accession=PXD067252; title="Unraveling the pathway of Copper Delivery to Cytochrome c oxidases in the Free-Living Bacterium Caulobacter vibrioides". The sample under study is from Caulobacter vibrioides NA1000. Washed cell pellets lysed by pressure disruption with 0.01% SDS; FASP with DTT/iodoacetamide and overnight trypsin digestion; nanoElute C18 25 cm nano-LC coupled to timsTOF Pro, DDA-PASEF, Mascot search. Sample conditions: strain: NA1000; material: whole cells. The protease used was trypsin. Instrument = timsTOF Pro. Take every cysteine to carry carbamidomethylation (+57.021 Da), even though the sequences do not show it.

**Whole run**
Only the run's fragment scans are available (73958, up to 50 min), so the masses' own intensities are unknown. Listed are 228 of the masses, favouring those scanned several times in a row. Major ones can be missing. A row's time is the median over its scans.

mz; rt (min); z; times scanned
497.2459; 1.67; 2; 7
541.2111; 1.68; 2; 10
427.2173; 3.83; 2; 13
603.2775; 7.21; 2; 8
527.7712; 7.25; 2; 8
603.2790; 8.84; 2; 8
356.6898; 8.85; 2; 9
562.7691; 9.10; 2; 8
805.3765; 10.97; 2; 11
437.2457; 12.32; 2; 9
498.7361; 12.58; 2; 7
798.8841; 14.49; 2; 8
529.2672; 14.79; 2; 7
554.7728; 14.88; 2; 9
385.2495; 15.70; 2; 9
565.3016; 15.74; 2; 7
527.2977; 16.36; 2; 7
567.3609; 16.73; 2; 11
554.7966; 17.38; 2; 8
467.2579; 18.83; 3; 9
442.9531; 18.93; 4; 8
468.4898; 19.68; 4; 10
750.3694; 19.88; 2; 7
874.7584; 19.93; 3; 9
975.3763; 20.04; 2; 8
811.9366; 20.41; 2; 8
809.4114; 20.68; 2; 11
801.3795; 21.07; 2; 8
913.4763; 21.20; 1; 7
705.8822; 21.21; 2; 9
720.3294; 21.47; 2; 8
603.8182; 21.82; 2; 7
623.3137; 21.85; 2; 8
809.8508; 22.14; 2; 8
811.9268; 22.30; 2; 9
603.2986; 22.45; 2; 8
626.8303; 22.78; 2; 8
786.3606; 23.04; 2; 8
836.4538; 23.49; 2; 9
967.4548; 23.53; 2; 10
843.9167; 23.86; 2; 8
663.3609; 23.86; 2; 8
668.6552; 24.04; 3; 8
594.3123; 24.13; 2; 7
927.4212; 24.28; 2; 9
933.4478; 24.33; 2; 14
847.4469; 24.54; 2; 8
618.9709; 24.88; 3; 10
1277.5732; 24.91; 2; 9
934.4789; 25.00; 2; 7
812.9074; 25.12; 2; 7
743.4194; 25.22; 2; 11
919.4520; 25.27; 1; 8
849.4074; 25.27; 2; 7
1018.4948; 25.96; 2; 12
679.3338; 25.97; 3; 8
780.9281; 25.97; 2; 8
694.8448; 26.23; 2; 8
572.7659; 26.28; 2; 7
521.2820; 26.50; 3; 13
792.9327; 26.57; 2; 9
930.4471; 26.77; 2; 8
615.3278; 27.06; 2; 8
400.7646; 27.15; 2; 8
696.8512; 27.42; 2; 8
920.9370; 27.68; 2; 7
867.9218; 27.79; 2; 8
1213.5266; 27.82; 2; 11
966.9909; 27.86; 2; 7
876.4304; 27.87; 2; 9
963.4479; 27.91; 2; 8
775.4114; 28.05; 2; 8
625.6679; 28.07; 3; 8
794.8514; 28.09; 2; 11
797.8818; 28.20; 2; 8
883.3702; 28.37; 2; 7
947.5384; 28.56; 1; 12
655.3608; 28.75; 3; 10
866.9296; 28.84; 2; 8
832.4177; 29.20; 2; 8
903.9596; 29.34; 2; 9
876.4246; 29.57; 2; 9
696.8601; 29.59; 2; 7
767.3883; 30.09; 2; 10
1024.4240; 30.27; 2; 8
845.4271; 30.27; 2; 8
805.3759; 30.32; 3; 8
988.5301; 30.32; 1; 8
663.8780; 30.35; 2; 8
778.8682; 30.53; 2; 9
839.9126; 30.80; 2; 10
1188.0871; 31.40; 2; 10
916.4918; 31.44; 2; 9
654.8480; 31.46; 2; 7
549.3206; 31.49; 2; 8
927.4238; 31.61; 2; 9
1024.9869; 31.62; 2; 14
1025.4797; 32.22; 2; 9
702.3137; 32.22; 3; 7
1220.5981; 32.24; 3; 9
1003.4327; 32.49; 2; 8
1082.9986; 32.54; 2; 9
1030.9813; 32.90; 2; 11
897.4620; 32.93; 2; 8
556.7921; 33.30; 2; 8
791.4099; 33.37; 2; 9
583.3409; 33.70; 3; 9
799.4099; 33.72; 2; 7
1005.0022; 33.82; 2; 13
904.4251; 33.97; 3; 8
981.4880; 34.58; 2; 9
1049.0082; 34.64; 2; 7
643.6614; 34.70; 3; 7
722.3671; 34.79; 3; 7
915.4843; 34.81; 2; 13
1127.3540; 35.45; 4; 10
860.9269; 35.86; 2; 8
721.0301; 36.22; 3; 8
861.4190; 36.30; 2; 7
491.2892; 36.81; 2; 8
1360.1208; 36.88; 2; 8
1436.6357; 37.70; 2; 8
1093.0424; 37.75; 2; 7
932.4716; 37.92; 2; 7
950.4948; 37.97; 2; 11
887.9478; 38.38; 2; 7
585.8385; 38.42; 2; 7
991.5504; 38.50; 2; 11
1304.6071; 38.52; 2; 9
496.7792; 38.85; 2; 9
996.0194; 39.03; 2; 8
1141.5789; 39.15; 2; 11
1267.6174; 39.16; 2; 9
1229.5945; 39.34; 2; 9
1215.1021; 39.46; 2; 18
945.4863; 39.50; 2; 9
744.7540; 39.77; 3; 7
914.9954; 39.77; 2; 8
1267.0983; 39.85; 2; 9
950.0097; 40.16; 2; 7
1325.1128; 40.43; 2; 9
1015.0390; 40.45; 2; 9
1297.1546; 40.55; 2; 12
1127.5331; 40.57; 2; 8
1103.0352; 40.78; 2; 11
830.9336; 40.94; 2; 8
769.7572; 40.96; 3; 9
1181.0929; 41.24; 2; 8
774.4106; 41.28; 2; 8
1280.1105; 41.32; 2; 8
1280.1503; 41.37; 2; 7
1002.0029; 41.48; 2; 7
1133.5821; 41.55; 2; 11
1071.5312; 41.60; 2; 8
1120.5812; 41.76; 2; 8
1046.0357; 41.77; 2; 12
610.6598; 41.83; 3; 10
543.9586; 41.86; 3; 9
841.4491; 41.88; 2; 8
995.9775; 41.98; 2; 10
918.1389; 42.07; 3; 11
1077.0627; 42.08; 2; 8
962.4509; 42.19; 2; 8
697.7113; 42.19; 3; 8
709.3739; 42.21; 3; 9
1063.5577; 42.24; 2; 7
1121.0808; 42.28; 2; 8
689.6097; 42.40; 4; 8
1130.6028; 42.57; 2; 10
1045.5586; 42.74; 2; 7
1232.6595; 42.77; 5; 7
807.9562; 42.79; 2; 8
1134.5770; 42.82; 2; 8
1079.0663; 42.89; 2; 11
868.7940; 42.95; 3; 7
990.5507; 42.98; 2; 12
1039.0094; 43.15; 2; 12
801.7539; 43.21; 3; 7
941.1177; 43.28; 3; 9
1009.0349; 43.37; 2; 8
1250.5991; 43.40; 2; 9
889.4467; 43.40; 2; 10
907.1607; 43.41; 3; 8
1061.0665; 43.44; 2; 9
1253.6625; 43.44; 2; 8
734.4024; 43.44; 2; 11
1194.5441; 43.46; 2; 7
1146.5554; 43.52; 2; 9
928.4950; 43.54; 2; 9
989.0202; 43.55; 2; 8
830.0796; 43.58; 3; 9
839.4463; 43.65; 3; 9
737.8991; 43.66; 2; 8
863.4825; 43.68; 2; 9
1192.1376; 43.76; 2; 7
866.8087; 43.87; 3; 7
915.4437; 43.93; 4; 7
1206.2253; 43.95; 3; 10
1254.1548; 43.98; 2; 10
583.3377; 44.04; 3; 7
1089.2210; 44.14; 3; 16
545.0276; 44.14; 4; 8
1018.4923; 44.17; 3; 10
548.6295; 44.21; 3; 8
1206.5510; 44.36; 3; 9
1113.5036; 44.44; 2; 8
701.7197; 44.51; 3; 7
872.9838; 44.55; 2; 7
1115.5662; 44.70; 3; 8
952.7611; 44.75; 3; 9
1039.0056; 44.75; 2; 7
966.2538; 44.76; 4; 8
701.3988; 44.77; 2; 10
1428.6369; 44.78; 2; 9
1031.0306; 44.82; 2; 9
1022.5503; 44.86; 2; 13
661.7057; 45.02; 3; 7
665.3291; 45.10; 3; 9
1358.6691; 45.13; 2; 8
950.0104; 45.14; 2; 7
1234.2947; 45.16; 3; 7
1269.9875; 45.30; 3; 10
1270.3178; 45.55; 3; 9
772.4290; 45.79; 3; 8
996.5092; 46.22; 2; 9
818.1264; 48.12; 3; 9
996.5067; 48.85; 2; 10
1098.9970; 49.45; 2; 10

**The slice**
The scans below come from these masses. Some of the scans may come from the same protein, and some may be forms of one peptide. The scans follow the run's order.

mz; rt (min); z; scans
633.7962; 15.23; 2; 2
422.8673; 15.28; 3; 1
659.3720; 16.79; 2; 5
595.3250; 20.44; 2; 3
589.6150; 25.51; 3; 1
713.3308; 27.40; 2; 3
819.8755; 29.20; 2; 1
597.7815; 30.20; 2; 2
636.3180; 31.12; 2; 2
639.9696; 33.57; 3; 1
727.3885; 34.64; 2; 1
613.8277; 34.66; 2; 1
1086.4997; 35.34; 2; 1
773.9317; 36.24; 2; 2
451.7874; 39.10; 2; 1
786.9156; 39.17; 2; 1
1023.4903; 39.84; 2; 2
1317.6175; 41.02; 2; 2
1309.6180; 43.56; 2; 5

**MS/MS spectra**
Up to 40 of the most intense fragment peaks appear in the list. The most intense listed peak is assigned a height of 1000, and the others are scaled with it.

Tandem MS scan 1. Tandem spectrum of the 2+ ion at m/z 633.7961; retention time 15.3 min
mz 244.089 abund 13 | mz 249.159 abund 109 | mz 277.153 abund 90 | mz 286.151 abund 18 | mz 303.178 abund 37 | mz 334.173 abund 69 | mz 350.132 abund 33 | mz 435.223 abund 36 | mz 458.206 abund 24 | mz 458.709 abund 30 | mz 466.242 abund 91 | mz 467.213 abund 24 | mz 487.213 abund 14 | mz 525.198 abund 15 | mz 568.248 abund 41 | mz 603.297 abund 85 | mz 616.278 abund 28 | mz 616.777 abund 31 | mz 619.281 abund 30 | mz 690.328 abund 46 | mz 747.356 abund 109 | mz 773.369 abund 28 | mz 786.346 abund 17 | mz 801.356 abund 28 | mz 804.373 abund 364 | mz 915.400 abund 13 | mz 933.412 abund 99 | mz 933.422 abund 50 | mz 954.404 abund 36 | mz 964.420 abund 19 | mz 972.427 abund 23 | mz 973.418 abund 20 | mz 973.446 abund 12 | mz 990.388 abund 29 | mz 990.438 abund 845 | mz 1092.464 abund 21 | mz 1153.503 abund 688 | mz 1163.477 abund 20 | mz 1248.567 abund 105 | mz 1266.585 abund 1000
Annotated peaks:
* 303.18 = y2 +QR
* 466.24 = y3 +Y
* 603.30 = y4 +H
* 690.33 = y5 +S
* 747.36 = y6 +G
* 804.37 = y7 +G
* 933.41 = y8 +E
* 467.21 = y8(2+)
* 990.44 = y9 +G
* 1153.50 = y10 +Y
* 277.15 = b2 +LY
* 334.17 = b3 +G
* 801.36 = b8
* 964.42 = b9 +Y
* 1092.46 = b10 +Q
* 286.15 = y2-17
* 915.40 = y8-18
* 458.21 = y8-18(2+)
* 972.43 = y9-18
* 973.42 = y9-17
* 487.21 = y9-17(2+)
* 568.25 = y10-18(2+)
* 249.16 = a2
* 1266.59 = parent
* 350.13 = int YGE
Possible sequences:
1. LYGEGGSHYQR: almost certain
Protein: 2'-deoxycytidine 5'-triphosphate deaminase (CCNA_02320, A0A0H3C8S3)

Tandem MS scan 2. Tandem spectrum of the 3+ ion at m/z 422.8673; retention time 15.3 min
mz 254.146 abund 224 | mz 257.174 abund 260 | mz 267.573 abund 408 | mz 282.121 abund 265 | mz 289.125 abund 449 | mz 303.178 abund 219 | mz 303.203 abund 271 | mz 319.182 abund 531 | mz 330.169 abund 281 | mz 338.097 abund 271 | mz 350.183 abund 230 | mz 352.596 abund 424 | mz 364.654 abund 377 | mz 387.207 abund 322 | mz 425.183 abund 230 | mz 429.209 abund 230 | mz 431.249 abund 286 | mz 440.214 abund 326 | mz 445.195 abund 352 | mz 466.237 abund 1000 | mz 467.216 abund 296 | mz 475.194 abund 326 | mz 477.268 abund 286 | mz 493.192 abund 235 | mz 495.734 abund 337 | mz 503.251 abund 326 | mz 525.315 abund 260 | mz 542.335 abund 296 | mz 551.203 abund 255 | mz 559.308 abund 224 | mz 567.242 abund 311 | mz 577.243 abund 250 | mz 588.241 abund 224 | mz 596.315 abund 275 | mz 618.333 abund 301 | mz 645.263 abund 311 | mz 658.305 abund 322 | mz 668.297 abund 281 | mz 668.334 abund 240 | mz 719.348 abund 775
The same neutral mass as scan 1, at another charge and at about the same time. Shared peaks include scan 1's y2, y3 and y8(2+).
Annotated peaks:
* 303.18 = y2 +QR
* 466.24 = y3 +Y
* 467.22 = y8(2+)
Possible sequences:
1. LYGEGGSHYQR: highly likely
Protein: 2'-deoxycytidine 5'-triphosphate deaminase (CCNA_02320, A0A0H3C8S3)

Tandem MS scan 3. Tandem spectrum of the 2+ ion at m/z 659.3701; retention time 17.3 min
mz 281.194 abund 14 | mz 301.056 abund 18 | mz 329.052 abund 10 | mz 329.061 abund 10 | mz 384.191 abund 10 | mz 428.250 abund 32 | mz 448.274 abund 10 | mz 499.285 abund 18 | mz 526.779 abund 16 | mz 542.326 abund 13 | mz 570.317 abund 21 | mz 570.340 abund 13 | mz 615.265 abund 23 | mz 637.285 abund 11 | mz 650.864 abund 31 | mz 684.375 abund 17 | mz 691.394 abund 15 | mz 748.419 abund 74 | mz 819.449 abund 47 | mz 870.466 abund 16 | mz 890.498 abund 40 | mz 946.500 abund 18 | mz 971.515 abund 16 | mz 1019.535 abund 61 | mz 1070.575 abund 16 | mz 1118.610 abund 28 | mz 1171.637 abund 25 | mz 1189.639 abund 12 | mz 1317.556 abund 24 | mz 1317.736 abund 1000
Annotated peaks:
* 448.27 = y4
* 691.39 = y7 +GSV
* 748.42 = y8 +G
* 819.45 = y9 +A
* 890.50 = y10 +A
* 1019.54 = y11 +E
* 1118.61 = y12 +V
* 1189.64 = y13 +A
* 428.25 = b4
* 499.29 = b5 +A
* 570.32 = b6 +A
* 684.38 = b8 +GG
* 870.47 = b10 +SV
* 971.52 = b11 +T
* 1070.58 = b12 +V
* 1171.64 = b13 +T
* 281.19 = b3-18
* 542.33 = a6
* 650.86 = parent-17(2+)
* 1317.74 = parent
Possible sequences:
1. KAVEAAGGSVTVTK: almost certain
Protein: Large ribosomal subunit protein uL15 (rplO, B8H4F3)

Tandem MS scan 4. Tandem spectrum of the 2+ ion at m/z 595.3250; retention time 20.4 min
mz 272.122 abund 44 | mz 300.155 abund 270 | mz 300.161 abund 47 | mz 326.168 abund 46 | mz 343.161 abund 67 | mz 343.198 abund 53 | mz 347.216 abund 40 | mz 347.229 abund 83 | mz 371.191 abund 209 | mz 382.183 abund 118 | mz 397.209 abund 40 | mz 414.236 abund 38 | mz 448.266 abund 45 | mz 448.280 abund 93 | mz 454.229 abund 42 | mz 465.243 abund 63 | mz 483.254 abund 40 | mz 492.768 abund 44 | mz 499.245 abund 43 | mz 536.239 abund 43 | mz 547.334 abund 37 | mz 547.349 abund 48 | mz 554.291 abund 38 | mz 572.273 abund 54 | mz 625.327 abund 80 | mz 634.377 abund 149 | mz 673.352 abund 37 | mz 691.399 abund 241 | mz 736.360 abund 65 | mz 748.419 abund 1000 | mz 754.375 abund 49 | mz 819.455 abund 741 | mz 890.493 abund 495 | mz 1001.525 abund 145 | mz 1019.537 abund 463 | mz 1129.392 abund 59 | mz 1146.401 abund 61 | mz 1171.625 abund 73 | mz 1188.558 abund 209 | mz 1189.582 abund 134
Relative to scan 3, this peptide measures about 128.09 Da lighter. The peaks in common include scan 3's y4, y7, y8, y9, y10 and y11. Shifted by that mass: scan 3's b4 to 300.16 (b3 here), b5 to 371.19 (b4 here).
Annotated peaks:
* 347.23 = y3 +VTK
* 448.28 = y4 +T
* 547.35 = y5 +V
* 634.38 = y6 +S
* 691.40 = y7 +G
* 748.42 = y8 +G
* 819.46 = y9 +A
* 890.49 = y10 +A
* 1019.54 = y11 +E
* 300.16 = b3 +AVE
* 371.19 = b4 +A
* 1001.53 = y11-18
* 343.20 = a4
* 272.12 = int EAA
Possible sequences:
1. AVEAAGGSVTVTK: almost certain
Protein: Large ribosomal subunit protein uL15 (rplO, B8H4F3)

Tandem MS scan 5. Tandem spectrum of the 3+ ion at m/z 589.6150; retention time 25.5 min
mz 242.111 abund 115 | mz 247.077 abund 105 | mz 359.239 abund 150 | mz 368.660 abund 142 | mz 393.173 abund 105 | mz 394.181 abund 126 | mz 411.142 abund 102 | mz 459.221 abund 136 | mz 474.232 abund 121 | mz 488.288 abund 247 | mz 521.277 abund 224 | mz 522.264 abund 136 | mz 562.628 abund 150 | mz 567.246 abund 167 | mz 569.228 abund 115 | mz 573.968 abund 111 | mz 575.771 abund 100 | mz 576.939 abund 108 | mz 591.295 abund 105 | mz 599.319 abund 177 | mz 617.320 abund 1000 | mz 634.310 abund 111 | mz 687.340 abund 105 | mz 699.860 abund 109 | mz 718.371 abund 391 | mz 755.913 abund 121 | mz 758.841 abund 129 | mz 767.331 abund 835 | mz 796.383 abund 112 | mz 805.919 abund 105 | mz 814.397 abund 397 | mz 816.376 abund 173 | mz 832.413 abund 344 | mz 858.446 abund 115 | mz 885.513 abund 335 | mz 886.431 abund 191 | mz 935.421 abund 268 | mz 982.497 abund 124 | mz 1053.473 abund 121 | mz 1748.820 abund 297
Annotated peaks:
* 359.24 = y3 +AIR
* 488.29 = y4 +E
* 617.32 = y5 +E
* 718.37 = y6 +T
* 832.41 = y7 +N
* 521.28 = b4
* 767.33 = b6 +MD
* 935.42 = b8 +PA
* 575.77 = b10(2+) +NT
* 599.32 = y5-18
* 814.40 = y7-18
* 886.43 = y8-17
* 982.50 = y9-18
* 634.31 = b5-18
* 459.22 = b8-18(2+)
* 567.25 = b10-17(2+)
* 393.17 = int TYQ
Possible sequences:
1. KTYQMDPANTEEAIR: almost certain
Protein: Delta-aminolevulinic acid dehydratase (CCNA_01409, A0A0H3C809)

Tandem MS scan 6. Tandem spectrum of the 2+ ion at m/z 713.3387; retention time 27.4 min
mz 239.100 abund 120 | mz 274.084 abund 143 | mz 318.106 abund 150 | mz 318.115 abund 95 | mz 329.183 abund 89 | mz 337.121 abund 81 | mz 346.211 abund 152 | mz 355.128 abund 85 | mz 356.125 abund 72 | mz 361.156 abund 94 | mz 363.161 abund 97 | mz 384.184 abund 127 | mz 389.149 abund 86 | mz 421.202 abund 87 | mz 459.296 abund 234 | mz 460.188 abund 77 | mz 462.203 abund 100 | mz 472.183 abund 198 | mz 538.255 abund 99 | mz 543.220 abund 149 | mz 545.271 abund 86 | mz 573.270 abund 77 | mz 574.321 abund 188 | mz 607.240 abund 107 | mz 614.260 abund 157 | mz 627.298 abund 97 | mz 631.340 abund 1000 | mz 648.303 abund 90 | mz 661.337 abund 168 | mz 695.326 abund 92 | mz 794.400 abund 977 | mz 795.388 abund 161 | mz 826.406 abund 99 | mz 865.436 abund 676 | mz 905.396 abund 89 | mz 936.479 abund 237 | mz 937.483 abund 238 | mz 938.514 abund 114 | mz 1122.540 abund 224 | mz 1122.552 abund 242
Annotated peaks:
* 346.21 = y3 +QAK
* 459.30 = y4 +L
* 574.32 = y5 +D
* 631.34 = y6 +G
* 794.40 = y7 +Y
* 865.44 = y8 +A
* 936.48 = y9 +A
* 1122.54 = y11 +GE
* 627.30 = y12(2+) +M
* 361.16 = b4
* 329.18 = y3-17
* 472.18 = b5-18
* 543.22 = b6-18
* 614.26 = b7-18
* 318.12 = int MGE
* 389.15 = int MGEA
* 937.48 = y9 13C
Possible sequences:
1. ATMGEAAYGDLQAK: almost certain
Protein: Alkaline phosphatase (CCNA_00487, A0A0H3C5Z5)

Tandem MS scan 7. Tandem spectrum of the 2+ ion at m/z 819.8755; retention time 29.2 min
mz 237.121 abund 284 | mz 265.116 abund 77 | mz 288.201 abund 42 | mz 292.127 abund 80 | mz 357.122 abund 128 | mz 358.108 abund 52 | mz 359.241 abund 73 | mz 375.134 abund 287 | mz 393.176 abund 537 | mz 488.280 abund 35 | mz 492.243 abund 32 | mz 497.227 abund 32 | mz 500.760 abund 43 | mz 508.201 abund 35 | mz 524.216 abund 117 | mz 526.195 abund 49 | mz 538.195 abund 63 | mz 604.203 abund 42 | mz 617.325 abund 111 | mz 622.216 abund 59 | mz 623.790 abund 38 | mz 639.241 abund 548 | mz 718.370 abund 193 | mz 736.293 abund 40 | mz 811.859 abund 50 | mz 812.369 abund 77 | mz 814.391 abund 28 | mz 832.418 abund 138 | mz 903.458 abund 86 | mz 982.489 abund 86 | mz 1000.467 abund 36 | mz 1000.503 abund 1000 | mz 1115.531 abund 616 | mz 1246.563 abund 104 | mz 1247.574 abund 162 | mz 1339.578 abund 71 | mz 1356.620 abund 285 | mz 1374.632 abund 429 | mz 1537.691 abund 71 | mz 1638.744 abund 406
Against scan 5, the neutral mass is about 128.09 Da lighter. Shared peaks include scan 5's y3, y4, y5, y6 and y7. Shifted by that mass: scan 5's b6 to 639.24 (b5 here).
Annotated peaks:
* 288.20 = y2 +IR
* 359.24 = y3 +A
* 488.28 = y4 +E
* 617.33 = y5 +E
* 718.37 = y6 +T
* 832.42 = y7 +N
* 903.46 = y8 +A
* 1000.50 = y9 +P
* 500.76 = y9(2+)
* 1115.53 = y10 +D
* 1246.56 = y11 +M
* 623.79 = y11(2+)
* 1374.63 = y12 +Q
* 1537.69 = y13 +Y
* 265.12 = b2 +TY
* 393.18 = b3 +Q
* 524.22 = b4 +M
* 639.24 = b5 +D
* 736.29 = b6 +P
* 814.39 = y7-18
* 982.49 = y9-18
* 492.24 = y9-17(2+)
* 1356.62 = y12-18
* 622.22 = b5-17
* 237.12 = a2
* 1638.74 = parent
* 292.13 = int YQ
* 375.13 = int QMD
* 538.20 = int YQMD
Possible sequences:
1. TYQMDPANTEEAIR: almost certain
Protein: Delta-aminolevulinic acid dehydratase (CCNA_01409, A0A0H3C809)

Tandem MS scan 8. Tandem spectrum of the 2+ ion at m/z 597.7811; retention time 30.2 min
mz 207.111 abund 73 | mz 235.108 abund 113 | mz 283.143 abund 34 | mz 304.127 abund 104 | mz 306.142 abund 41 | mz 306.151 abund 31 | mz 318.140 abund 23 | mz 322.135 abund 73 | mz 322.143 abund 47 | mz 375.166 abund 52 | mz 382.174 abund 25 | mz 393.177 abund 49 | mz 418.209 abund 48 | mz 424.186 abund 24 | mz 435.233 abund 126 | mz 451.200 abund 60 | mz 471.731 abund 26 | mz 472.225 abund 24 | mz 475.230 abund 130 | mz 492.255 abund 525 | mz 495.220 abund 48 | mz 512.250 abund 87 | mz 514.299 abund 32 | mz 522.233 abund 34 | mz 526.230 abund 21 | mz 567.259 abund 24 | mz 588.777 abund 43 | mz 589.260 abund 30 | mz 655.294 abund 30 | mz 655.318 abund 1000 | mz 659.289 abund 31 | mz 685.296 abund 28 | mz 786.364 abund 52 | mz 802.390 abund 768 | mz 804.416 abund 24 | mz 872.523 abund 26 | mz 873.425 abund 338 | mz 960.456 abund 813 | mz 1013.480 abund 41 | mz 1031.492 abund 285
Annotated peaks:
* 435.23 = y3 +PYR
* 492.26 = y4 +G
* 655.32 = y5 +Y
* 802.39 = y6 +F
* 873.43 = y7 +A
* 960.46 = y8 +S
* 1031.49 = y9 +A
* 235.11 = b2 +YA
* 322.14 = b3 +S
* 393.18 = b4 +A
* 418.21 = y3-17
* 475.23 = y4-17
* 471.73 = y8-18(2+)
* 1013.48 = y9-18
* 304.13 = b3-18
* 375.17 = b4-18
* 522.23 = b5-18
* 685.30 = b6-18
* 207.11 = a2
* 588.78 = parent-18(2+)
* 382.17 = int AFY
Possible sequences:
1. YASAFYGPYR: almost certain
Protein: Delta-aminolevulinic acid dehydratase (CCNA_01409, A0A0H3C809)

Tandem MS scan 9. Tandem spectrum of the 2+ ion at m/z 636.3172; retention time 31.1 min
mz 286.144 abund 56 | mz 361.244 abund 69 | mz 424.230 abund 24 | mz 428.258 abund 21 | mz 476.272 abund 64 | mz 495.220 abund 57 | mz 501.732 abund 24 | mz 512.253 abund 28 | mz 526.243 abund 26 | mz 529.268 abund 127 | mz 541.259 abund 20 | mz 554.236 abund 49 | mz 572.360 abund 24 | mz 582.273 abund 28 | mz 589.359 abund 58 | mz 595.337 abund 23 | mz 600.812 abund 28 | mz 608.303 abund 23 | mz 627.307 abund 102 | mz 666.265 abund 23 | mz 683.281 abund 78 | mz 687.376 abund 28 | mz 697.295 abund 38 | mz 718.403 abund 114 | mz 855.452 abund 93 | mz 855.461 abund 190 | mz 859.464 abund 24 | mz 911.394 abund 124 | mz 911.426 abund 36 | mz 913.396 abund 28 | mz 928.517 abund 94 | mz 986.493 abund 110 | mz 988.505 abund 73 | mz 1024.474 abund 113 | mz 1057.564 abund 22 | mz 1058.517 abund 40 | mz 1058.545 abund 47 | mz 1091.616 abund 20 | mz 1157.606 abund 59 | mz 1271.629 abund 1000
Annotated peaks:
* 361.24 = y3 +LTK
* 476.27 = y4 +D
* 589.36 = y5 +L
* 718.40 = y6 +E
* 855.46 = y7 +H
* 986.49 = y8 +M
* 529.27 = y9(2+) +A
* 286.14 = b3 +DVA
* 554.24 = b5 +MH
* 683.28 = b6 +E
* 911.39 = b8 +LD
* 1024.47 = b9 +L
* 526.24 = a5
* 627.31 = parent-18(2+)
* 1271.63 = parent
* 495.22 = int HELD
Possible sequences:
1. DVAMHELDLTK: almost certain
Protein: 2'-deoxycytidine 5'-triphosphate deaminase (CCNA_02320, A0A0H3C8S3)

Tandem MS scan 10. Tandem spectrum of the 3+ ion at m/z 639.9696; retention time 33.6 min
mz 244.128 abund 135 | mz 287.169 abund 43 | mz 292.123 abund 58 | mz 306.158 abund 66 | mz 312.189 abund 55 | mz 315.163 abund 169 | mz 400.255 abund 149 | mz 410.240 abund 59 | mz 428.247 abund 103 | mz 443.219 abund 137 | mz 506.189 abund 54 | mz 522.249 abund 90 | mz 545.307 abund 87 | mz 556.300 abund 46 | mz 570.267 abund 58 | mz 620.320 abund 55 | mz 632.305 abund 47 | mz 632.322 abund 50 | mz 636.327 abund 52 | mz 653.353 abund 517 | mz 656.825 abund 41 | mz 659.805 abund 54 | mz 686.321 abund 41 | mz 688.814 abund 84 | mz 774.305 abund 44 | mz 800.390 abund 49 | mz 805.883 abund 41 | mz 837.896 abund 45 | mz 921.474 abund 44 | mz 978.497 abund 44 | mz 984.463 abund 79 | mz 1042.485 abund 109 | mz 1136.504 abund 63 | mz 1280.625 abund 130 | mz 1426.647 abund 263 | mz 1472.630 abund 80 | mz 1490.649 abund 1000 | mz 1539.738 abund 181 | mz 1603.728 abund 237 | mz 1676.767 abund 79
Annotated peaks:
* 306.16 = y2 +MR
* 443.22 = y3 +H
* 556.30 = y4 +L
* 653.35 = y5 +P
* 800.39 = y6 +M(ox)
* 1042.49 = y9 +GGQ
* 659.81 = y11(2+) +FE
* 1490.65 = y13 +N(deam)G
* 1603.73 = y14 +I
* 837.90 = y15(2+) +A
* 244.13 = b3 +SGV
* 315.16 = b4 +A
* 428.25 = b5 +I
* 636.33 = y5-17
* 921.47 = y8-64
* 1426.65 = y13-64
* 1472.63 = y13-18
* 1539.74 = y14-64
* 805.88 = y15-64(2+)
* 410.24 = b5-18
* 287.17 = a4
* 400.26 = a5
Possible sequences:
1. SGVAIN(deam)GFEGGQM(ox)PLHMR: highly likely
Protein: Large ribosomal subunit protein uL15 (rplO, B8H4F3)

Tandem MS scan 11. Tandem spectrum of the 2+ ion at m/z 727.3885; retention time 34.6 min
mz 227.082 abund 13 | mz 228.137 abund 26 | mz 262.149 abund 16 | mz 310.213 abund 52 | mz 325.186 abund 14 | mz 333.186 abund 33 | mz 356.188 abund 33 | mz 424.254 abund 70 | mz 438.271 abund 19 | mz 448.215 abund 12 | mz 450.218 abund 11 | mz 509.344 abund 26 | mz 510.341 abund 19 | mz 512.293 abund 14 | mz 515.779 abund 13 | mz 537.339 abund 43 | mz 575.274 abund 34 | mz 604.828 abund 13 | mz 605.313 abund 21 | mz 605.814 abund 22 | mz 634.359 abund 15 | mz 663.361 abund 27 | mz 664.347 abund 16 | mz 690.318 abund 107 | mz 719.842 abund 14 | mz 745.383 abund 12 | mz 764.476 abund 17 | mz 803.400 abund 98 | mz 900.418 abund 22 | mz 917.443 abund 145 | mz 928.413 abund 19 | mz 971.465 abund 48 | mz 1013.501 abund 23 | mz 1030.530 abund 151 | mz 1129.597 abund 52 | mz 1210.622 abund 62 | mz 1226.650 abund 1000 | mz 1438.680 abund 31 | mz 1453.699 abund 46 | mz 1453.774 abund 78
Annotated peaks:
* 262.15 = y2 +SR
* 333.19 = y3 +A
* 448.22 = y4 +D
* 690.32 = y6 +NQ
* 803.40 = y7 +L
* 917.44 = y8 +N
* 1030.53 = y9 +I
* 1129.60 = y10 +V
* 1226.65 = y11 +P
* 663.36 = y12(2+) +V
* 228.14 = b3 +AGV
* 325.19 = b4 +P
* 424.25 = b5 +V
* 537.34 = b6 +I
* 764.48 = b8 +NL
* 900.42 = y8-17
* 450.22 = y8-18(2+)
* 1013.50 = y9-17
* 604.83 = y11-18(2+)
* 605.31 = y11-17(2+)
* 634.36 = b7-17
* 509.34 = a6
* 1453.77 = parent
* 310.21 = int PVI
* 605.81 = y11-17(2+) 13C
Possible sequences:
1. AGVPVINLNQDASR: almost certain
Protein: Carboxypeptidase Q (CCNA_02627, A0A0H3CB13)

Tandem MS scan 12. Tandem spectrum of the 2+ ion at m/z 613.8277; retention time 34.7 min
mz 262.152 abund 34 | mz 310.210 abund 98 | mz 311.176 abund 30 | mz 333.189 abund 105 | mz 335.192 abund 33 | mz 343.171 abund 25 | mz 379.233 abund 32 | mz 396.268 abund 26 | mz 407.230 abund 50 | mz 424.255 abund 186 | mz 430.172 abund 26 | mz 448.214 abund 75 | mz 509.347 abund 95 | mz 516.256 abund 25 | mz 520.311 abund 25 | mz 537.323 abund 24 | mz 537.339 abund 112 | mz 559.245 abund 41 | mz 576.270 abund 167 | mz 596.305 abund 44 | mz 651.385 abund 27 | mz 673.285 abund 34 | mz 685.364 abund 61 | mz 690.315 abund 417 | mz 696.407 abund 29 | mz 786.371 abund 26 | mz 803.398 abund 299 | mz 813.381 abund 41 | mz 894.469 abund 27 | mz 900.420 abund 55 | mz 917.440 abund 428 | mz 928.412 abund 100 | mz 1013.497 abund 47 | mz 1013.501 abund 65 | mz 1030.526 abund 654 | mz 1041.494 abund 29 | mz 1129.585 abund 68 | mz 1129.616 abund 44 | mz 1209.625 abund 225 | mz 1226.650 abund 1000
Relative to scan 11, this peptide measures about 227.12 Da lighter. Recurring here: that scan's y2, y3, y4, y6, y7, y8, y9 and y10. Moved by the same mass: scan 11's b6 to 310.21 (b3 here).
Annotated peaks:
* 262.15 = y2 +SR
* 333.19 = y3 +A
* 448.21 = y4 +D
* 576.27 = y5 +Q
* 690.32 = y6 +N
* 803.40 = y7 +L
* 917.44 = y8 +N
* 1030.53 = y9 +I
* 1129.59 = y10 +V
* 310.21 = b3 +PVI
* 424.26 = b4 +N
* 537.34 = b5 +L
* 651.39 = b6 +N
* 894.47 = b8 +QD
* 559.25 = y5-17
* 673.29 = y6-17
* 786.37 = y7-17
* 900.42 = y8-17
* 1013.50 = y9-17
* 407.23 = b4-17
* 520.31 = b5-17
* 509.35 = a5
* 1226.65 = parent
Possible sequences:
1. PVINLNQDASR: almost certain
Protein: Carboxypeptidase Q (CCNA_02627, A0A0H3CB13)

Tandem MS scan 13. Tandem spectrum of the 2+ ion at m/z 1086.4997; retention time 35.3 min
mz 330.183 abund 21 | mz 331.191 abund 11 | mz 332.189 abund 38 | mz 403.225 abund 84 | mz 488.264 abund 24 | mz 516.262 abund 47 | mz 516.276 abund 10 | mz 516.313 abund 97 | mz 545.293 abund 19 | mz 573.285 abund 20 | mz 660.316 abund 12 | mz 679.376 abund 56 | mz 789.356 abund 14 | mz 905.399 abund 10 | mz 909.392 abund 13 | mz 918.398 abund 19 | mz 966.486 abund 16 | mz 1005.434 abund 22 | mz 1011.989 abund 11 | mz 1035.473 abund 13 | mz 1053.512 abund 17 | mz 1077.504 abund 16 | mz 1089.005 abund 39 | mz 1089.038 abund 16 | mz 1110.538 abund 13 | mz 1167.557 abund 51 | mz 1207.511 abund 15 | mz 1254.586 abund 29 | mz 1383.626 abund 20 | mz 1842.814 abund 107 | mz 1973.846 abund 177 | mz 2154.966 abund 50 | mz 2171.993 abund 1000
Annotated peaks:
* 332.19 = y3 +ANK
* 403.23 = y4 +A
* 516.31 = y5 +L
* 679.38 = y6 +Y
* 966.49 = y9 +SEA
* 1053.51 = y10 +S
* 1110.54 = y11 +G
* 1167.56 = y12 +G
* 1254.59 = y13 +S
* 1383.63 = y14 +E
* 1842.81 = y18
* 1973.85 = y19 +M
* 330.18 = b3 +VVM
* 516.26 = b4 +W
* 573.29 = b5 +G
* 660.32 = b6 +S
* 789.36 = b7 +E
* 918.40 = b8 +E
* 1005.43 = b9 +S
* 488.26 = a4
* 1077.50 = parent-18(2+)
* 2171.99 = parent
Possible sequences:
1. VVMWGSEESGGSSEAYLAANK: almost certain
Protein: Carboxypeptidase Q (CCNA_02627, A0A0H3CB13)

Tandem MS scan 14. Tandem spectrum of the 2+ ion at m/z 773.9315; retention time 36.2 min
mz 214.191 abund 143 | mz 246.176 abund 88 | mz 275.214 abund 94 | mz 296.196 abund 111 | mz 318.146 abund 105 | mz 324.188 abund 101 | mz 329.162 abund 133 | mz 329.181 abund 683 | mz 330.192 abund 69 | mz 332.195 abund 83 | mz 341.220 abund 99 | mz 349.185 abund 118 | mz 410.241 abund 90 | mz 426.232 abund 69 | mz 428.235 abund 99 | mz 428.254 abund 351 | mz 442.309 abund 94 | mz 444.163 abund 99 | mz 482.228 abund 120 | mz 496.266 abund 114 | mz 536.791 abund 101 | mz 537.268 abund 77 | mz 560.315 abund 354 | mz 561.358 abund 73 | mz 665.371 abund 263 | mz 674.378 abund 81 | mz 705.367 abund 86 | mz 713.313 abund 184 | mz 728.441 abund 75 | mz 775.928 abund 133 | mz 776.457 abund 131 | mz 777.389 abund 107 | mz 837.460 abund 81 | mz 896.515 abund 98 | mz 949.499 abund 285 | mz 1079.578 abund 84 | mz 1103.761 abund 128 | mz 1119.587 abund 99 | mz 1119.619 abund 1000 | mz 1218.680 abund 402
Annotated peaks:
* 246.18 = y2 +VK
* 442.31 = y4 +PV
* 1119.62 = y11
* 560.32 = y11(2+)
* 1218.68 = y12 +V
* 329.18 = b3 +SLQ
* 428.25 = b4 +V
* 665.37 = y13-17(2+)
* 410.24 = b4-18
* 296.20 = int PVV
* 341.22 = int LQV
Possible sequences:
1. SLQVPAGSLDHPVVK: more likely than not
Protein: Carboxypeptidase Q (CCNA_02627, A0A0H3CB13), if the peptide is right

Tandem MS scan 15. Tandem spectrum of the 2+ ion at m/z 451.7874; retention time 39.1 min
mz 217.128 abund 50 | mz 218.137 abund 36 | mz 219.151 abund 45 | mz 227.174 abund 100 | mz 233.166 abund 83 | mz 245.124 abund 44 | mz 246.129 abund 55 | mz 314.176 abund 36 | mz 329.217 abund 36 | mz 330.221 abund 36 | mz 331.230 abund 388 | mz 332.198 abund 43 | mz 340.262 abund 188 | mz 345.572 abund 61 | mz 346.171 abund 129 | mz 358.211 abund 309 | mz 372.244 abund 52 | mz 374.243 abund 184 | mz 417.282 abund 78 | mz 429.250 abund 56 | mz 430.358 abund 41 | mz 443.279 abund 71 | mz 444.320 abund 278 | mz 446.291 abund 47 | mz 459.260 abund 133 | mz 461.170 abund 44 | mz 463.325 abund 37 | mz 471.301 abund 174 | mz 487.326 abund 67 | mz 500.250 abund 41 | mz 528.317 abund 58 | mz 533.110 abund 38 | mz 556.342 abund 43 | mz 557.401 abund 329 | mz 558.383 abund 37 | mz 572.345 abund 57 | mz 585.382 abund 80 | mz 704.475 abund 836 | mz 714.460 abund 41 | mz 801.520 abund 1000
Annotated peaks:
* 331.23 = y3 +LAK
* 444.32 = y4 +L
* 557.40 = y5 +I
* 704.48 = y6 +F
* 801.52 = y7 +P
* 346.17 = b3 +TPF
* 459.26 = b4 +I
* 572.35 = b5 +L
* 443.28 = parent-17(2+)
* 227.17 = int IL
* 340.26 = int ILL
* 358.21 = int PFI
* 374.24 = int FIL
* 487.33 = int FILL
Possible sequences:
1. TPFILLAK: almost certain
Protein: DoxX family protein (CCNA_03366, A0A0H3CC51)

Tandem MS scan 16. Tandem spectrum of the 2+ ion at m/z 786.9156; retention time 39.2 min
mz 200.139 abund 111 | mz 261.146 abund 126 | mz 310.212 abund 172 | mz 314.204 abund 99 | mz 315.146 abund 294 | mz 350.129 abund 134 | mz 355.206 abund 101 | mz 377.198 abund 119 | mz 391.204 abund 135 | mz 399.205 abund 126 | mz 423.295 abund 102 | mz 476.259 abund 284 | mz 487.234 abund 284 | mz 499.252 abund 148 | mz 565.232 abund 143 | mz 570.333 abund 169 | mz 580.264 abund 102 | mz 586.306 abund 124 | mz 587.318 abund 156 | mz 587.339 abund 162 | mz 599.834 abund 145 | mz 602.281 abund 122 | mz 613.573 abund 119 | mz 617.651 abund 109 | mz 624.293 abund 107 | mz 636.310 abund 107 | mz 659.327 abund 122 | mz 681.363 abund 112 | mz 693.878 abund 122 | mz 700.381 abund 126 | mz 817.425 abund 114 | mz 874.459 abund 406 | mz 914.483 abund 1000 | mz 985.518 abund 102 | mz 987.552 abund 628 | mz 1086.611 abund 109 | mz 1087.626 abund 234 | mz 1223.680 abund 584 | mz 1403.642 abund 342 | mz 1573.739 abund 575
Annotated peaks:
* 377.20 = y3 +MAR
* 476.26 = y4 +V
* 817.43 = y7 +NQV
* 874.46 = y8 +G
* 987.55 = y9 +L
* 1086.61 = y10 +V
* 487.23 = b4
* 586.31 = b5 +V
* 681.36 = b6-18
Possible sequences:
1. TAWQVLGNQVVMAR: highly likely
Protein: Alkaline phosphatase (CCNA_00487, A0A0H3C5Z5)

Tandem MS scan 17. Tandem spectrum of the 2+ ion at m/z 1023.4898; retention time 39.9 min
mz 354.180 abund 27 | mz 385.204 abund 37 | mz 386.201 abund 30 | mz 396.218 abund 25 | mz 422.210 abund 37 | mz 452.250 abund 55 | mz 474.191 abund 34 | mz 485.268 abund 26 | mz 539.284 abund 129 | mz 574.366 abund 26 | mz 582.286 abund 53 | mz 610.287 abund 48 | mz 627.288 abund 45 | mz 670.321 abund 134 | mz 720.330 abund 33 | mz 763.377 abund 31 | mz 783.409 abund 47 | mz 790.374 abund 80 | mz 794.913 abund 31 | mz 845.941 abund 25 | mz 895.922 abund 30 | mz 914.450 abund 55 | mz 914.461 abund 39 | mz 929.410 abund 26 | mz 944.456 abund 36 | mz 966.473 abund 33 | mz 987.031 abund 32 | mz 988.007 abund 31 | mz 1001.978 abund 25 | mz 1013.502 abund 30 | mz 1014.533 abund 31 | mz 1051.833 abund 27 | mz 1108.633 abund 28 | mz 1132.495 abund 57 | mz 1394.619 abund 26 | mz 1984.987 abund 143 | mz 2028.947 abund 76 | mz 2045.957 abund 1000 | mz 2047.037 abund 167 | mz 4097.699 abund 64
Annotated peaks:
* 452.25 = y4
* 539.28 = y5 +S
* 670.32 = y6 +M
* 783.41 = y7 +I
* 914.45 = y8 +M
* 1013.50 = y9 +V
* 895.92 = y16(2+)
* 385.20 = b4
* 790.37 = b8
* 610.29 = b7-17
Possible sequences:
1. AALEGANYQDVMIMSYAAK: almost certain
Protein: Delta-aminolevulinic acid dehydratase (CCNA_01409, A0A0H3C809)

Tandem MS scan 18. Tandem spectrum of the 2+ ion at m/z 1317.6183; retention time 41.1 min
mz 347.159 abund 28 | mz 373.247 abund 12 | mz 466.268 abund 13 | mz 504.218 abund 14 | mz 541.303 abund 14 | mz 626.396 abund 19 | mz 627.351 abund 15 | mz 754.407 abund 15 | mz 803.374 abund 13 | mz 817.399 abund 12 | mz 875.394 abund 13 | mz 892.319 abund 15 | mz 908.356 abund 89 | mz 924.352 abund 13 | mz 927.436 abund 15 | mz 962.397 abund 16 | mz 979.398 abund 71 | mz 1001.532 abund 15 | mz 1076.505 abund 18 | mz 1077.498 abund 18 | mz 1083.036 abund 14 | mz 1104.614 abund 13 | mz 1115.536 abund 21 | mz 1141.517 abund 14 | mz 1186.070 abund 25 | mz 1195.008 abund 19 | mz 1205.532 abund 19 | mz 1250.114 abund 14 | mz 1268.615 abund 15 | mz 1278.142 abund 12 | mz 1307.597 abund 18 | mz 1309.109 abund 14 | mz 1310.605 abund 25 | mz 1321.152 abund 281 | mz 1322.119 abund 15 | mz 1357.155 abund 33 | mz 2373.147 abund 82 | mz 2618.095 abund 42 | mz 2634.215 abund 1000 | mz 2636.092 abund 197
Annotated peaks:
* 908.36 = y8
* 979.40 = y9 +A
* 541.30 = b5
* 1115.54 = b10
* 466.27 = b4-18
* 1309.11 = parent-17(2+)
* 2634.22 = parent
Possible sequences:
1. LIEQGLM(ox)QADAGADILAPSDMMDGR: about even
Protein: Delta-aminolevulinic acid dehydratase (CCNA_01409, A0A0H3C809), if the peptide is right

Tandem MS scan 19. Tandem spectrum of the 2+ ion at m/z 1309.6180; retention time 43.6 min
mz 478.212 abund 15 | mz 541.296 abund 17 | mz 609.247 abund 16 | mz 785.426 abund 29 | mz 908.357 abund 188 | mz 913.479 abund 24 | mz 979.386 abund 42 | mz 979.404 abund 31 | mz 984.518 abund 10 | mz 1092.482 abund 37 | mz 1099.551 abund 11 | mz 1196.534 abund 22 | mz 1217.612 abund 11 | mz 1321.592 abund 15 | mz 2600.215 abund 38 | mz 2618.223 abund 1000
Annotated peaks:
* 478.21 = y4
* 609.25 = y5 +M
* 908.36 = y8 +PSD
* 979.40 = y9 +A
* 1092.48 = y10 +L
* 1196.53 = y23(2+)
* 541.30 = b5
* 785.43 = b7 +LM
* 913.48 = b8 +Q
* 984.52 = b9 +A
* 1099.55 = b10 +D
* 2618.22 = parent
Possible sequences:
1. LIEQGLMQADAGADILAPSDMMDGR: highly likely
Protein: Delta-aminolevulinic acid dehydratase (CCNA_01409, A0A0H3C809)

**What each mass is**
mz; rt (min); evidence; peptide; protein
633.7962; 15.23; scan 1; LYGEGGSHYQR; 2'-deoxycytidine 5'-triphosphate deaminase (A0A0H3C8S3)
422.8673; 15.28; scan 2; LYGEGGSHYQR; 2'-deoxycytidine 5'-triphosphate deaminase (A0A0H3C8S3)
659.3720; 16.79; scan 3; KAVEAAGGSVTVTK; rplO
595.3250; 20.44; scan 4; AVEAAGGSVTVTK; rplO
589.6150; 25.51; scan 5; KTYQMDPANTEEAIR; Delta-aminolevulinic acid dehydratase (A0A0H3C809)
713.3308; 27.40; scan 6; ATMGEAAYGDLQAK; Alkaline phosphatase (A0A0H3C5Z5)
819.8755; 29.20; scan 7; TYQMDPANTEEAIR; Delta-aminolevulinic acid dehydratase (A0A0H3C809)
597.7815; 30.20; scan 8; YASAFYGPYR; Delta-aminolevulinic acid dehydratase (A0A0H3C809)
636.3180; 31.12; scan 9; DVAMHELDLTK; 2'-deoxycytidine 5'-triphosphate deaminase (A0A0H3C8S3)
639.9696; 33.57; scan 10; SGVAIN(deam)GFEGGQM(ox)PLHMR; rplO
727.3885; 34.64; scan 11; AGVPVINLNQDASR; Carboxypeptidase Q (A0A0H3CB13)
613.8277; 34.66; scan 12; PVINLNQDASR; Carboxypeptidase Q (A0A0H3CB13)
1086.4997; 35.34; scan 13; VVMWGSEESGGSSEAYLAANK; Carboxypeptidase Q (A0A0H3CB13)
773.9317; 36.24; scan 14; SLQVPAGSLDHPVVK (uncertain); Carboxypeptidase Q (A0A0H3CB13), if the peptide is right
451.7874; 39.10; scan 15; TPFILLAK; DoxX family protein (A0A0H3CC51)
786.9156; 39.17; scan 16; TAWQVLGNQVVMAR; Alkaline phosphatase (A0A0H3C5Z5)
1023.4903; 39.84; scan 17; AALEGANYQDVMIMSYAAK; Delta-aminolevulinic acid dehydratase (A0A0H3C809)
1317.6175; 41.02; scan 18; LIEQGLM(ox)QADAGADILAPSDMMDGR (uncertain); Delta-aminolevulinic acid dehydratase (A0A0H3C809), if the peptide is right
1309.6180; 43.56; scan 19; LIEQGLMQADAGADILAPSDMMDGR; Delta-aminolevulinic acid dehydratase (A0A0H3C809)

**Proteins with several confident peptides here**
- Scans 1, 2 and 9: 2 peptides of 2'-deoxycytidine 5'-triphosphate deaminase (CCNA_02320, A0A0H3C8S3). These scans cover residues 69-79 and 318-328 of its 341 residues.
- Scans 3, 4 and 10: 3 peptides of Large ribosomal subunit protein uL15 (rplO, B8H4F3). These scans cover residues 43-60 and 140-153 of its 161 residues.
- Scans 5, 7, 8, 17 and 19: 5 peptides of Delta-aminolevulinic acid dehydratase (CCNA_01409, A0A0H3C809). These scans cover residues 154-178, 184-212 and 228-242 of its 334 residues. Scan 18 may belong here too.
- Scans 6 and 16: 2 peptides of Alkaline phosphatase (CCNA_00487, A0A0H3C5Z5). These scans cover residues 365-378 and 386-399 of its 564 residues.
- Scans 11, 12 and 13: 3 peptides of Carboxypeptidase Q (CCNA_02627, A0A0H3CB13). These scans cover residues 316-336 and 402-415 of its 467 residues. Scan 14 may belong here too.